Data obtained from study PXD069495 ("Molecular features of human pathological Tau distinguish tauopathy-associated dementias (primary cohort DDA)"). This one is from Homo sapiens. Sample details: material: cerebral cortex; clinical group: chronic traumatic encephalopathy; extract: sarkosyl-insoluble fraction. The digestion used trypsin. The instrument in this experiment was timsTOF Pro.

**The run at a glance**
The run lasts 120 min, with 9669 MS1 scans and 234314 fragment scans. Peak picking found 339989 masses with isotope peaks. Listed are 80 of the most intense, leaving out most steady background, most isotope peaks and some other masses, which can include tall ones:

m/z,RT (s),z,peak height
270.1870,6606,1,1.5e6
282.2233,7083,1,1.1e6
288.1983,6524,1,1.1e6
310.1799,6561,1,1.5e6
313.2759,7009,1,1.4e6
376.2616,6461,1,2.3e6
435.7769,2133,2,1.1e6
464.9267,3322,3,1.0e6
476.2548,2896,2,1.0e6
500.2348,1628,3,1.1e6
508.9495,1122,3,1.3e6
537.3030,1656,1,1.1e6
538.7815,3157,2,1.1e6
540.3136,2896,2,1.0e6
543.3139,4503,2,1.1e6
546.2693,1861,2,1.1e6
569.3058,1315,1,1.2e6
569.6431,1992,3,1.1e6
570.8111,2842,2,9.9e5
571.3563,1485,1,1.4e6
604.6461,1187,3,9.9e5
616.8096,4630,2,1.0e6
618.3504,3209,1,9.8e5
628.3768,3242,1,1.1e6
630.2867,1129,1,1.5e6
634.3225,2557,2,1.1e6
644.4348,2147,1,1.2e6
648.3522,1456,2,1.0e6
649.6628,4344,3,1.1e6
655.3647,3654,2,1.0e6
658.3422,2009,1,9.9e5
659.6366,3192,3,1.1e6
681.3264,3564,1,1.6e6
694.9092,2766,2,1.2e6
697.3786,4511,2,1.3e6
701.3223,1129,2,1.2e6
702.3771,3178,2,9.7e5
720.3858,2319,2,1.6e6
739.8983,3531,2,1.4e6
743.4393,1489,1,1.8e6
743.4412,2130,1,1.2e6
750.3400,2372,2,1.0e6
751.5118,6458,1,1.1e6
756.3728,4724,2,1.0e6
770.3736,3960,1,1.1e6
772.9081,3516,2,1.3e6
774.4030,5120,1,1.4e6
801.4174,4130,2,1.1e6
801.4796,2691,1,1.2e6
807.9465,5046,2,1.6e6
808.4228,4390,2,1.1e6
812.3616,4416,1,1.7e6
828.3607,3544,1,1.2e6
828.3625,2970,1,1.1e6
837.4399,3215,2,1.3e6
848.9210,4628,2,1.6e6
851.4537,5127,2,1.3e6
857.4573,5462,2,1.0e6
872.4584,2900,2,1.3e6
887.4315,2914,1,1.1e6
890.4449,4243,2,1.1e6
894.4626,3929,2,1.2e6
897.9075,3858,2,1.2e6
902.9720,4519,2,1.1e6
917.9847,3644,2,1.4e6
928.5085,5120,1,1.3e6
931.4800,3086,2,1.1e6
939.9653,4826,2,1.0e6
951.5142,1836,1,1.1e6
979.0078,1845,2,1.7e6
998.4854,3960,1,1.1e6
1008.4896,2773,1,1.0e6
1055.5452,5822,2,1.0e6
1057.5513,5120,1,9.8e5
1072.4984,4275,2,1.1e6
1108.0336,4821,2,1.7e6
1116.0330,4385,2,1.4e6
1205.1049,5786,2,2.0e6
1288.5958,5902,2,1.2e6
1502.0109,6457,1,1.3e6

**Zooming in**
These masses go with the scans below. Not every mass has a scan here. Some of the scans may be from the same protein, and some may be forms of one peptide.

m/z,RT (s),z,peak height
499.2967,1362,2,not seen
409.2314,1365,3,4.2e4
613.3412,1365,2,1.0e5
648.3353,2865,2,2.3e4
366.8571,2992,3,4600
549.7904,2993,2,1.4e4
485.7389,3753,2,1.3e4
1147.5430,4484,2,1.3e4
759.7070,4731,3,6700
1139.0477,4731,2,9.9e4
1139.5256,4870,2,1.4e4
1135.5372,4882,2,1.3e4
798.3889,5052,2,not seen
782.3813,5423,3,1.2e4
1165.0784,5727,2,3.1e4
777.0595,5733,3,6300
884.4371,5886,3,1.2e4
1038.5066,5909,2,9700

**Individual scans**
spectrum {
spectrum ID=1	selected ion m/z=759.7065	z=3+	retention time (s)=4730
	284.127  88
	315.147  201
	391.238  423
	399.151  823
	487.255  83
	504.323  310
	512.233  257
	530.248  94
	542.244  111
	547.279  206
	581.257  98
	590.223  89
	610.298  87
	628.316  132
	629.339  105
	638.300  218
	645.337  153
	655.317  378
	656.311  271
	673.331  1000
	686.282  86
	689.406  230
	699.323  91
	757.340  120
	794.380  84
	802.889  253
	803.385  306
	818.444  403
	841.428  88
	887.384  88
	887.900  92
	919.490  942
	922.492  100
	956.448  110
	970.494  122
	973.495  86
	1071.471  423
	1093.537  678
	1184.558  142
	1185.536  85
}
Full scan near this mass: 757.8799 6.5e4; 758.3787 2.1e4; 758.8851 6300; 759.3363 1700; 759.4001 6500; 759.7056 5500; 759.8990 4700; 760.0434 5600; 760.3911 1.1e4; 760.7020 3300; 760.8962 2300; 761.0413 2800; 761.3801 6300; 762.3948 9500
Peak annotations:
ion	m/z
y3 +MLK	391.238
y4 +I	504.323
y6 +NA	689.406
y7 +E	818.444
y8 +T	919.490
y9 +C(+71.04)	1093.537
y9++	547.279
y14++	802.889
b2 +WQ	315.147
b6	673.331
b8 +PA	841.428
b9 +D	956.448
b10 +D	1071.471
b11 +L	1184.558
y14-NH3++	794.380
b5-H2O	542.244
b6-H2O	655.317
b6-NH3	656.311
a6	645.337
internal PADD	399.151
internal PADDL	512.233
internal PADDLC(+71.04)	686.282
y14++ M+1	803.385
Assignment: WQASSLPADDLC(+71.04)TENAIMLK (99%)
Source protein: Cytoplasmic dynein 1 heavy chain 1 (DYNC1H1, Q14204)

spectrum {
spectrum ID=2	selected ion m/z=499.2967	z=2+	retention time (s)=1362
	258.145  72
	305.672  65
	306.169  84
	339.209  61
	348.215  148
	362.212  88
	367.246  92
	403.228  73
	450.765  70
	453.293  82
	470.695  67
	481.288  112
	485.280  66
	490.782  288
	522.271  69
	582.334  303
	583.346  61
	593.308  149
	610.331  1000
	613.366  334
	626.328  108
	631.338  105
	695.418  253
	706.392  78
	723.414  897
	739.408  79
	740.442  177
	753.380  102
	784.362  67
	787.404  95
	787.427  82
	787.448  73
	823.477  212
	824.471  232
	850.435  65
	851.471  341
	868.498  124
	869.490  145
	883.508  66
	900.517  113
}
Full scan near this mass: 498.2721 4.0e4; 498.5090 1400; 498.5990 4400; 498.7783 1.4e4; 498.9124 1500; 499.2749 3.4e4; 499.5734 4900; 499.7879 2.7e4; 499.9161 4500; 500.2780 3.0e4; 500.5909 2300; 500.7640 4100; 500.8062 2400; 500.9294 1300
Peak annotations:
ion	m/z
y5	631.338
y6 +R	787.448
y7 +L	900.517
y7++	450.765
b3 +PLR	367.246
b4 +N	481.288
b5 +E	610.331
b5++	305.672
b6 +L	723.414
b6++	362.212
b7 +Q	851.471
y2-NH3	258.145
y7-NH3	883.508
b5-NH3	593.308
b6-NH3	706.392
a4	453.293
a5	582.334
a6	695.418
a7	823.477
precursor-NH3++	490.782
Assignment: PLRNELQK (99%)
Source protein: Cytoplasmic dynein 1 heavy chain 1 (DYNC1H1, Q14204)

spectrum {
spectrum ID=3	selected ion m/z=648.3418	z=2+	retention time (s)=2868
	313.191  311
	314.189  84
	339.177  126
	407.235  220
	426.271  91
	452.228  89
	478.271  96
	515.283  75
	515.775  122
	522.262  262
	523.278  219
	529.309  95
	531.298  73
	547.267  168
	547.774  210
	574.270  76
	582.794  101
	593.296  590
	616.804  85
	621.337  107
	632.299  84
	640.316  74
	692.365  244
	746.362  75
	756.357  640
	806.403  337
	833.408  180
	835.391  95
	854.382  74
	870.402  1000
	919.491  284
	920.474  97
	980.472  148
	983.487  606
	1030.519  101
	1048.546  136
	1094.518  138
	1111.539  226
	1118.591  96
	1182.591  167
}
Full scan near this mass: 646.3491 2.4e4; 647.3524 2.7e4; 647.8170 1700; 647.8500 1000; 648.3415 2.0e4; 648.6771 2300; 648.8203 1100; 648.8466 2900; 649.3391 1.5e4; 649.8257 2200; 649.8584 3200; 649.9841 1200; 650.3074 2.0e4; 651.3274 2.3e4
Peak annotations:
ion	m/z
y3 +M(+15.99)LK	407.235
y4 +D	522.262
y5 +A	593.296
y6 +Y	756.357
y7 +N	870.402
y8 +L	983.487
y9 +Q	1111.539
y10 +A	1182.591
b3 +IAQ	313.191
b4 +L	426.271
y6-CH4SO	692.365
y7-CH4SO	806.403
y8-CH4SO	919.491
y9-NH3	1094.518
y9-H2O++	547.267
y10-CH4SO	1118.591
y10-H2O++	582.794
b5-NH3	523.278
Assignment: IAQLNYADM(+15.99)LK (99%)
Source protein: Cytoplasmic dynein 1 heavy chain 1 (DYNC1H1, Q14204)

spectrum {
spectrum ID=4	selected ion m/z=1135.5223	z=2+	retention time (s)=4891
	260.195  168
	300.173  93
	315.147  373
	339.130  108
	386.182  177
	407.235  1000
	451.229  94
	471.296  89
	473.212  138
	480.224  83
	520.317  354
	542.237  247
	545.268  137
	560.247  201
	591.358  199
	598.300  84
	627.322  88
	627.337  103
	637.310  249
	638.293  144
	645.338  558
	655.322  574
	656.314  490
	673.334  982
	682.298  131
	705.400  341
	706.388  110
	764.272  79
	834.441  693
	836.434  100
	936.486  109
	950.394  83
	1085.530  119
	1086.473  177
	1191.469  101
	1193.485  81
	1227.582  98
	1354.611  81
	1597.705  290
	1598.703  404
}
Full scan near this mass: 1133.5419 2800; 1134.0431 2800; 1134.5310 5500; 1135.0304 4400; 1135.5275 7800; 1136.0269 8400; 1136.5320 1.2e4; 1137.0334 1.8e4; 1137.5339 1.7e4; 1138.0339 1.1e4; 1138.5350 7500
Against scan 1, the neutral mass is about 7.07 Da lighter. Shared peaks include that scan's b2 and b6. Shifted by that mass: that scan's y9 to 1086.473.
Peak annotations:
ion	m/z
y2 +LK	260.195
y3 +M(+15.99)	407.235
y4 +I	520.317
y5 +A	591.358
y6 +N	705.400
y7 +E	834.441
y9 +C(+47.98)T	1086.473
y14	1597.705
b2 +WQ	315.147
b3 +A	386.182
b4 +S	473.212
b5 +S	560.247
b6 +L	673.334
b5-H2O	542.237
b6-H2O	655.322
b6-NH3	656.314
a6	645.338
y14 M+1	1598.703
Assignment: WQASSLPADDLC(+47.98)TENAIM(+15.99)LK (85%); other (15%)
Source protein: Cytoplasmic dynein 1 heavy chain 1 (DYNC1H1, Q14204)

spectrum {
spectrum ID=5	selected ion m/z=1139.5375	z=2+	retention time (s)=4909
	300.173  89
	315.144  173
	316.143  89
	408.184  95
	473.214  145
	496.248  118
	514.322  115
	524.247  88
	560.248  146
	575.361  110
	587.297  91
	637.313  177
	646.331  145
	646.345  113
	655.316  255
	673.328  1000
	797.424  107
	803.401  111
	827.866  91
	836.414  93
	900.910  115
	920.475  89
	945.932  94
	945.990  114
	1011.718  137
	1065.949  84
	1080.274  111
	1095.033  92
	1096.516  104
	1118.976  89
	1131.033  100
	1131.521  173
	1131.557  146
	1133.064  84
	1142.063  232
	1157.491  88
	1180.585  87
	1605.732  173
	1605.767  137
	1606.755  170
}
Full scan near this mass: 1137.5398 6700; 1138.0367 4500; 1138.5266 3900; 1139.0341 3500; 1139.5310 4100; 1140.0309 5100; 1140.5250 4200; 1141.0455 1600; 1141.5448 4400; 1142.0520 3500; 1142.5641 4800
Relative to scan 4, the neutral mass is about 8.03 Da heavier. The peaks in common include that scan's b2, b4, b5 and b6. Shifted by that mass: scan 4's y14 to 1605.767.
Peak annotations:
ion	m/z
y5	575.361
y8 +TEN(+0.98)	920.475
y14	1605.767
b2 +WQ	315.144
b4 +AS	473.214
b5 +S	560.248
b6 +L	673.328
b6-H2O	655.316
precursor-NH3++	1131.033
Assignment: WQASSLPADDLC(+71.04)TEN(+0.98)AIMLK (70%); other (30%)
Source protein: Cytoplasmic dynein 1 heavy chain 1 (DYNC1H1, Q14204), if the peptide is right

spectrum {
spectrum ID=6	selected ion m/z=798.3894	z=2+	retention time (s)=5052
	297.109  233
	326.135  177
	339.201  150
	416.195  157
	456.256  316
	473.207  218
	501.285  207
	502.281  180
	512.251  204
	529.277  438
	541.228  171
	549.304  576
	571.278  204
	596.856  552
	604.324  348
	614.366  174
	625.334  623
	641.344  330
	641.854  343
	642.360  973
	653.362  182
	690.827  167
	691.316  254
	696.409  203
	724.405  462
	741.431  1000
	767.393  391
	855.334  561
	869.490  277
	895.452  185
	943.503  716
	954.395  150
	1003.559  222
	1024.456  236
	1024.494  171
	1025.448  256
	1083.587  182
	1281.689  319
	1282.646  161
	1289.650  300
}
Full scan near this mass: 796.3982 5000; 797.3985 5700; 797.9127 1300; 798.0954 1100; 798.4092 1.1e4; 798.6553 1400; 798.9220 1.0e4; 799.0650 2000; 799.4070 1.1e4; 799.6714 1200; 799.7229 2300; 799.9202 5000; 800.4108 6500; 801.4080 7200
Peak annotations:
ion	m/z
y2 +YD	297.109
y7	855.334
b4	416.195
b5 +L	529.277
b6 +L	642.360
b7 +V	741.431
b8 +Q	869.490
b10 +DV	1083.587
b5-NH3	512.251
b6-NH3	625.334
b7-NH3	724.405
b12-NH3	1282.646
a5	501.285
a6	614.366
Assignment: FGNPLLVQDVESYD (99%)
Source protein: Cytoplasmic dynein 1 heavy chain 1 (DYNC1H1, Q14204)

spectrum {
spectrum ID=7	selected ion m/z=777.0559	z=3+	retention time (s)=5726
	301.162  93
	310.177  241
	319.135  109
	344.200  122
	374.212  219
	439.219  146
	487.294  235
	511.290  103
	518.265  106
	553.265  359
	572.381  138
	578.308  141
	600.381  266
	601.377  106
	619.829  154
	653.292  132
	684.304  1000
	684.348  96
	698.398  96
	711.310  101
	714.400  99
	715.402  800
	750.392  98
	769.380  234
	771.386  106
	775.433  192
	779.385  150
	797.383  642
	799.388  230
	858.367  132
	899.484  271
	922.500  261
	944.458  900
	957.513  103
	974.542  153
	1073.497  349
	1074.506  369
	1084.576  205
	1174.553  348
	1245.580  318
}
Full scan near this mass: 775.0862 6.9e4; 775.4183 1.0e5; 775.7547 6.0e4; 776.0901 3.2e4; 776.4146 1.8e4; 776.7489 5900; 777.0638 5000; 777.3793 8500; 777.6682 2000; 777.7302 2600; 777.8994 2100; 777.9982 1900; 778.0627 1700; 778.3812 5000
Peak annotations:
ion	m/z
y2 +YK	310.177
y3 +E	439.219
y4 +N	553.265
y5 +M	684.304
y6 +I	797.383
y7 +F	944.458
y8 +E	1073.497
y9 +T	1174.553
y10 +A	1245.580
b3 +YPL	374.212
b4 +I	487.294
b5 +I	600.381
b6 +D	715.402
b8 +PS	899.484
b10 +GQ	1084.576
y6-H2O	779.385
a5	572.381
precursor-NH3+++	771.386
y8 M+1	1074.506
Assignment: YPLIIDPSGQATEFIMNEYK (99%)
Source protein: Cytoplasmic dynein 1 heavy chain 1 (DYNC1H1, Q14204)

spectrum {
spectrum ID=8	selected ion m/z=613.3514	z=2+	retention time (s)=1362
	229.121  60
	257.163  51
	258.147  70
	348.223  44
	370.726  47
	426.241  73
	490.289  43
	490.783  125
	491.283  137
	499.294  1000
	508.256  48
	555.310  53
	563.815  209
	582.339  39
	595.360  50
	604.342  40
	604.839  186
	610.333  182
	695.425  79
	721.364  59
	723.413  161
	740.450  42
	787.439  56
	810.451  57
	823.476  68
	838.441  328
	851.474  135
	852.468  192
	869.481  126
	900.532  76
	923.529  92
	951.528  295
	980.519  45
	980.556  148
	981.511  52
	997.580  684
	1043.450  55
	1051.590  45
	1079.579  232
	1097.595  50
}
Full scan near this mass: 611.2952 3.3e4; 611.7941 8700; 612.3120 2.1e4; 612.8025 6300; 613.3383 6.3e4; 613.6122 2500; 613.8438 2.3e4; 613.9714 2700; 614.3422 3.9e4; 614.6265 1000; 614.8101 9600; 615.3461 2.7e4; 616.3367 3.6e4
Relative to scan 2, this peptide measures about 228.11 Da heavier. Shared peaks include scan 2's y6 and y7. Moved by the same mass: that scan's b3 to 595.360 (b5 here), b5 to 838.441 (b7 here), b6 to 951.528 (b8 here), b7 to 1079.579 (b9 here).
Peak annotations:
ion	m/z
y6	787.439
y7 +L	900.532
y8 +P	997.580
y8++	499.294
y9++ +E	563.815
b2 +VE	229.121
b5 +PLR	595.360
b7 +NE	838.441
b8 +L	951.528
b9 +Q	1079.579
y2-H2O	257.163
y2-NH3	258.147
y8-NH3	980.556
y8-H2O++	490.289
y8-NH3++	490.783
y9-NH3++	555.310
a7	810.451
a8	923.529
a9	1051.590
precursor-H2O++	604.342
precursor-NH3++	604.839
internal PLRNE	610.333
internal PLRNEL	723.413
y8-NH3++ M+1	491.283
Assignment: VEPLRNELQK (99%)
Source protein: Cytoplasmic dynein 1 heavy chain 1 (DYNC1H1, Q14204)

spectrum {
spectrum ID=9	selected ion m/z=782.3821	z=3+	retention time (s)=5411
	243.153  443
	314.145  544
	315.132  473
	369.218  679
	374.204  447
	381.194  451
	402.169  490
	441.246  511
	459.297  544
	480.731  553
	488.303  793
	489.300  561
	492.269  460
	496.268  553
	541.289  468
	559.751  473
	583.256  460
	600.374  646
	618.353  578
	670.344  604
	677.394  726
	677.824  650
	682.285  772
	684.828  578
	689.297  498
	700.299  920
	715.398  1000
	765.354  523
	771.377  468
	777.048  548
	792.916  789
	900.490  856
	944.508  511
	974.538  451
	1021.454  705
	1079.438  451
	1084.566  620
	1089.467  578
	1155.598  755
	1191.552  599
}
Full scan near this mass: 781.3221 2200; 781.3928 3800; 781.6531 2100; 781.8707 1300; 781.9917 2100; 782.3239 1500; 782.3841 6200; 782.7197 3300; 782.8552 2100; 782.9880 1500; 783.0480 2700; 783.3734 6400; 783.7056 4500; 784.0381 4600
Compared with scan 7, the neutral mass is about 15.98 Da heavier. The peaks in common include that scan's b3, b5, b6 and b10. Shifted by that mass: scan 7's y5 to 700.299.
Peak annotations:
ion	m/z
y5	700.299
y7++ +FI	480.731
b3 +YPL	374.204
b5 +II	600.374
b6 +D	715.398
b10	1084.566
b11 +A	1155.598
y5-H2O	682.285
Assignment: YPLIIDPSGQATEFIM(+15.99)NEYK (90%)
Source protein: Cytoplasmic dynein 1 heavy chain 1 (DYNC1H1, Q14204)

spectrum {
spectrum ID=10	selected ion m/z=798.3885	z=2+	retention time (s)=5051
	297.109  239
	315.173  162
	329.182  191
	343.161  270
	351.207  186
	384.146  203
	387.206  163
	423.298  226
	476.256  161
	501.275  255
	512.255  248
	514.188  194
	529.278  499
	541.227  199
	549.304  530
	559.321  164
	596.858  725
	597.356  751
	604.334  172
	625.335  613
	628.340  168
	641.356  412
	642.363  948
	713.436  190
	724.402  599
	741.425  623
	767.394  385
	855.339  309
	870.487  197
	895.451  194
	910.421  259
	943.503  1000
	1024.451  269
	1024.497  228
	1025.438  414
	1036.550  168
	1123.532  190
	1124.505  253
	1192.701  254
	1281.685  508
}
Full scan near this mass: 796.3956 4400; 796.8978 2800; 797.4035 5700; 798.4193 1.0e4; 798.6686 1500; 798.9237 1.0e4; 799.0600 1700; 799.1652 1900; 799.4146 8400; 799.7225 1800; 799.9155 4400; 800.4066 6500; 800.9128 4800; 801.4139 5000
The same precursor as scan 6 and at about the same time. Recurring here: that scan's b5, b6, b7, y2 and y7.
Peak annotations:
ion	m/z
y2 +YD	297.109
y3 +S	384.146
y7	855.339
b5	529.278
b6 +L	642.363
b7 +V	741.425
b5-NH3	512.255
b6-NH3	625.335
b7-NH3	724.402
a7	713.436
internal VQD	343.161
internal PLLV	423.298
Assignment: FGNPLLVQDVESYD (85%); other (15%)
Source protein: Cytoplasmic dynein 1 heavy chain 1 (DYNC1H1, Q14204)

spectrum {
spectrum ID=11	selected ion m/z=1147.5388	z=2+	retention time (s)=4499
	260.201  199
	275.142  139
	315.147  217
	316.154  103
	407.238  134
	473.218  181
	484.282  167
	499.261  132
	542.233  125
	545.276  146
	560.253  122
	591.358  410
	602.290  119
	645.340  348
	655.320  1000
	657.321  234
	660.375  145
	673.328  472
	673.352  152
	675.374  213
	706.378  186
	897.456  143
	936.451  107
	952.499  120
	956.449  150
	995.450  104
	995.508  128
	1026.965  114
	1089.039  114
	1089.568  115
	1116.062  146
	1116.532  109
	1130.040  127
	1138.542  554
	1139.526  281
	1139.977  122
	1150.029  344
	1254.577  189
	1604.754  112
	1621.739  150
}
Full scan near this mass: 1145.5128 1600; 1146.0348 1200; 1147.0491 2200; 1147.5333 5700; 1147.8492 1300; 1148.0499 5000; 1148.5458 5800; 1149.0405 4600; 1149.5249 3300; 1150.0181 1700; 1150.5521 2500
Compared with scan 1, the neutral mass is about 16.97 Da heavier. Shared peaks include scan 1's b2, b6 and b9. Shifted by that mass: that scan's y6 to 706.378.
Peak annotations:
ion	m/z
y2 +LK	260.201
y3 +M(+15.99)	407.238
y5 +AI	591.358
y6 +N(+0.98)	706.378
y14	1621.739
b2 +WQ	315.147
b4 +AS	473.218
b5 +S	560.253
b6 +L	673.328
b9 +PAD	956.449
y14-NH3	1604.754
b5-H2O	542.233
b6-H2O	655.320
a6	645.340
precursor-H2O++	1138.542
Assignment: WQASSLPADDLC(+71.04)TEN(+0.98)AIM(+15.99)LK (90%)
Source protein: Cytoplasmic dynein 1 heavy chain 1 (DYNC1H1, Q14204)

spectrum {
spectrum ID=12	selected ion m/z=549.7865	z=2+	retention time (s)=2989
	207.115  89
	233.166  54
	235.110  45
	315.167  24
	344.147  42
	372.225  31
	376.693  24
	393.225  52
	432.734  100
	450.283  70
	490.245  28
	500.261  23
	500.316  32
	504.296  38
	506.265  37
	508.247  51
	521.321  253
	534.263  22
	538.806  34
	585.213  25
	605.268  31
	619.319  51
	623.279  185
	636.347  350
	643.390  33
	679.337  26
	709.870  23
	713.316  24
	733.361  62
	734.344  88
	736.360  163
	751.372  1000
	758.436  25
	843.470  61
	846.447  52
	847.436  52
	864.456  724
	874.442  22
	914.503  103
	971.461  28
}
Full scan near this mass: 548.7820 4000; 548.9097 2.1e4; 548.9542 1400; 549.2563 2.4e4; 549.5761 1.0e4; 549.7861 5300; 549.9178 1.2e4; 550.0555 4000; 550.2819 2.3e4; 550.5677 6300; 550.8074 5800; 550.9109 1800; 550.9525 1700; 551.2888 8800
Peak annotations:
ion	m/z
y3 +FRK	450.283
y4 +A	521.321
y5 +D	636.347
y6 +D	751.372
y7 +L	864.456
y7++	432.734
y8++ +F	506.265
b2 +SF	235.110
y4-NH3	504.296
y5-NH3	619.319
y6-H2O	733.361
y6-NH3	734.344
y7-H2O	846.447
y7-NH3	847.436
a2	207.115
internal LDD	344.147
internal DAFR	490.245
Assignment: SFLDDAFRK (99%)
Source protein: Cytoplasmic dynein 1 heavy chain 1 (DYNC1H1, Q14204)

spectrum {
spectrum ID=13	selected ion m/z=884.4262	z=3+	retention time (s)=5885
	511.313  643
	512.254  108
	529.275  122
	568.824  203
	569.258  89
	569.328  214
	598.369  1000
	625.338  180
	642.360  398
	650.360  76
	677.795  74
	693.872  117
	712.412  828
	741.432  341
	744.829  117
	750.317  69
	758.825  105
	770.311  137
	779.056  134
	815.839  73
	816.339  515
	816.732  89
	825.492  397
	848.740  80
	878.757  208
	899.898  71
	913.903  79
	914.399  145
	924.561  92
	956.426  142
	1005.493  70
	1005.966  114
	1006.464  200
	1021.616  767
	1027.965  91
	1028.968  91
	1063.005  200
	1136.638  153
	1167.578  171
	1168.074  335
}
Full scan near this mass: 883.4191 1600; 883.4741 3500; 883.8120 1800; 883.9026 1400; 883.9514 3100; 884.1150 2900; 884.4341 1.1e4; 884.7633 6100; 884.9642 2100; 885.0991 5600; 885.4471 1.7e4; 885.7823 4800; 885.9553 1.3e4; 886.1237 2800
Against scan 6, this peptide measures about 1055.49 Da heavier. Shared peaks include that scan's b5, b6 and b7.
Peak annotations:
ion	m/z
y5	598.369
y6 +N	712.412
y7 +L	825.492
y8 +V	924.561
y9 +P	1021.616
y9++	511.313
y10 +D	1136.638
y10++	568.824
y11++ +Y	650.360
y12++ +S	693.872
b5	529.275
b6 +L	642.360
b7 +V	741.432
b5-NH3	512.254
b6-NH3	625.338
precursor-NH3+++	878.757
y10++ M+1	569.328
Assignment: FGNPLLVQDVESYDPVLNPVLNR and an iron(III) ion in place of three protons (+52.911 Da), position not fixed by the fragments (90%)
Source protein: Cytoplasmic dynein 1 heavy chain 1 (DYNC1H1, Q14204)

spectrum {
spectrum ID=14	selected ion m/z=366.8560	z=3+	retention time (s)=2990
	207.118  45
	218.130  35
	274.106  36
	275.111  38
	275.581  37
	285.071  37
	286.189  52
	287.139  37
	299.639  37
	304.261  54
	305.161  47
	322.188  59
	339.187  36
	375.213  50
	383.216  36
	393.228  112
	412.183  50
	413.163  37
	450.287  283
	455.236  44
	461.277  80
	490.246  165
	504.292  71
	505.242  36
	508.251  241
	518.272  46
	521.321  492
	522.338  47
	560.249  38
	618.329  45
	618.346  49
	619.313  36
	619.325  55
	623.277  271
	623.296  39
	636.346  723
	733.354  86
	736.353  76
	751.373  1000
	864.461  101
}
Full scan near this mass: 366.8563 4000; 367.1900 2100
The same neutral mass as scan 12, in a different charge state and at about the same time. Recurring here: that scan's y3, y4, y5, y6 and y7.
Peak annotations:
ion	m/z
y3 +FRK	450.287
y4 +A	521.321
y5 +D	636.346
y6 +D	751.373
y7 +L	864.461
y2-NH3	286.189
y4-NH3	504.292
y5-H2O	618.329
y5-NH3	619.325
y6-H2O	733.354
internal AFR	375.213
internal DAFR	490.246
Assignment: SFLDDAFRK (99%)
Source protein: Cytoplasmic dynein 1 heavy chain 1 (DYNC1H1, Q14204)

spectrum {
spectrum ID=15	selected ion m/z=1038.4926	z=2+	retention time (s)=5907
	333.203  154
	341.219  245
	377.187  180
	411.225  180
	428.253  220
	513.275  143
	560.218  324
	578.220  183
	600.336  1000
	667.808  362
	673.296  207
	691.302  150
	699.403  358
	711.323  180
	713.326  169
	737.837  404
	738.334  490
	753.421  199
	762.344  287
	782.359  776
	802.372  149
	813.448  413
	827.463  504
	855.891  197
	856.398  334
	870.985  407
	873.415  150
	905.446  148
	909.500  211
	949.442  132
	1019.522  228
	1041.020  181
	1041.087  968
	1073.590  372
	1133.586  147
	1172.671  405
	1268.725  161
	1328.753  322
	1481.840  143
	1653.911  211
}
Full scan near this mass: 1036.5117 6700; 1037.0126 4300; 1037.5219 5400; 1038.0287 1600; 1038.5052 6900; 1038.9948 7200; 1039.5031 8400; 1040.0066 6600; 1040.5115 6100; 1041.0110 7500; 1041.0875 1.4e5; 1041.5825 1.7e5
Peak annotations:
ion	m/z
y4	513.275
b5	578.220
b6 +I	691.302
b7 +A	762.344
b5-H2O	560.218
b6-H2O	673.296
Assignment: NQM(+15.99)STIAGDC(+71.04)LLSAAFIAY (60%); other (40%)
Source protein: Cytoplasmic dynein 1 heavy chain 1 (DYNC1H1, Q14204), if the peptide is right

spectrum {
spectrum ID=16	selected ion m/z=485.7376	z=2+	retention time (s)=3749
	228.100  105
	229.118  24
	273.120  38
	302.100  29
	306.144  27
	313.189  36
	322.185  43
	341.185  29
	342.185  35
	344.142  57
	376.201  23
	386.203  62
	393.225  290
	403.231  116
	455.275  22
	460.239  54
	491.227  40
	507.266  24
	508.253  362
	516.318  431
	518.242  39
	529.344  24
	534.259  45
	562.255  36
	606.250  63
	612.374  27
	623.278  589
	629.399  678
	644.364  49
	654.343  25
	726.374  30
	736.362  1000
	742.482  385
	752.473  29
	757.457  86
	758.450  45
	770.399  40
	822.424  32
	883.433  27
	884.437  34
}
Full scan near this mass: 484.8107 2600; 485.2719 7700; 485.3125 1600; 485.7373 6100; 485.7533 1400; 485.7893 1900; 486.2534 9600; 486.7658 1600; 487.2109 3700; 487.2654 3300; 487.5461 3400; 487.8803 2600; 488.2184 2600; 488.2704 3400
Compared with scan 14, this peptide measures about 128.09 Da lighter. Shifted by that mass: scan 14's y4 to 393.225 (y3 here), y5 to 508.253 (y4 here), y6 to 623.278 (y5 here), y7 to 736.362 (y6 here).
Peak annotations:
ion	m/z
y2 +FR	322.185
y3 +A	393.225
y4 +D	508.253
y5 +D	623.278
y6 +L	736.362
y7 +F	883.433
y3-NH3	376.201
y4-NH3	491.227
y5-NH3	606.250
internal LD	229.118
internal DDA	302.100
Assignment: SFLDDAFR (99%)
Source protein: Cytoplasmic dynein 1 heavy chain 1 (DYNC1H1, Q14204)

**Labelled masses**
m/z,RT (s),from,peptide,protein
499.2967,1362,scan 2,PLRNELQK,DYNC1H1
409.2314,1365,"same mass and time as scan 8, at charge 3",VEPLRNELQK,DYNC1H1
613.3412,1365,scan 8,VEPLRNELQK,DYNC1H1
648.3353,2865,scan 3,IAQLNYADM(+15.99)LK,DYNC1H1
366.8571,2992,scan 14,SFLDDAFRK,DYNC1H1
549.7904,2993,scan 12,SFLDDAFRK,DYNC1H1
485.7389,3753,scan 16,SFLDDAFR,DYNC1H1
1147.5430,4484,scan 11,WQASSLPADDLC(+71.04)TEN(+0.98)AIM(+15.99)LK,DYNC1H1
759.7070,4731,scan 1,WQASSLPADDLC(+71.04)TENAIMLK,DYNC1H1
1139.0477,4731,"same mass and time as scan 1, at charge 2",WQASSLPADDLC(+71.04)TENAIMLK,DYNC1H1
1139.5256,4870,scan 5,WQASSLPADDLC(+71.04)TEN(+0.98)AIMLK (uncertain),"DYNC1H1, if the peptide is right"
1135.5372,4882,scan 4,WQASSLPADDLC(+47.98)TENAIM(+15.99)LK,DYNC1H1
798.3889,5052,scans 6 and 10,FGNPLLVQDVESYD,DYNC1H1
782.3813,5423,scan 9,YPLIIDPSGQATEFIM(+15.99)NEYK,DYNC1H1
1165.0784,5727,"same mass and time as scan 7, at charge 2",YPLIIDPSGQATEFIMNEYK,DYNC1H1
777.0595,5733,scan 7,YPLIIDPSGQATEFIMNEYK,DYNC1H1
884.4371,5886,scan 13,"FGNPLLVQDVESYDPVLNPVLNR, carrying an iron(III) ion in place of three protons (+52.911 Da) at an undetermined site",DYNC1H1
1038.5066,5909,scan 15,NQM(+15.99)STIAGDC(+71.04)LLSAAFIAY (uncertain),"DYNC1H1, if the peptide is right"

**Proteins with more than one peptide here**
- Scans 1, 2, 3, 4, 6, 7, 8, 9, 10, 11, 12, 13, 14 and 16: 9 peptides of Cytoplasmic dynein 1 heavy chain 1 (DYNC1H1, Q14204). These scans cover residues 3397-3407, 3409-3418, 3562-3581, 3586-3605, 3613-3621 and 3629-3651 of its 4646 residues. Scans 5 and 15 may belong here too.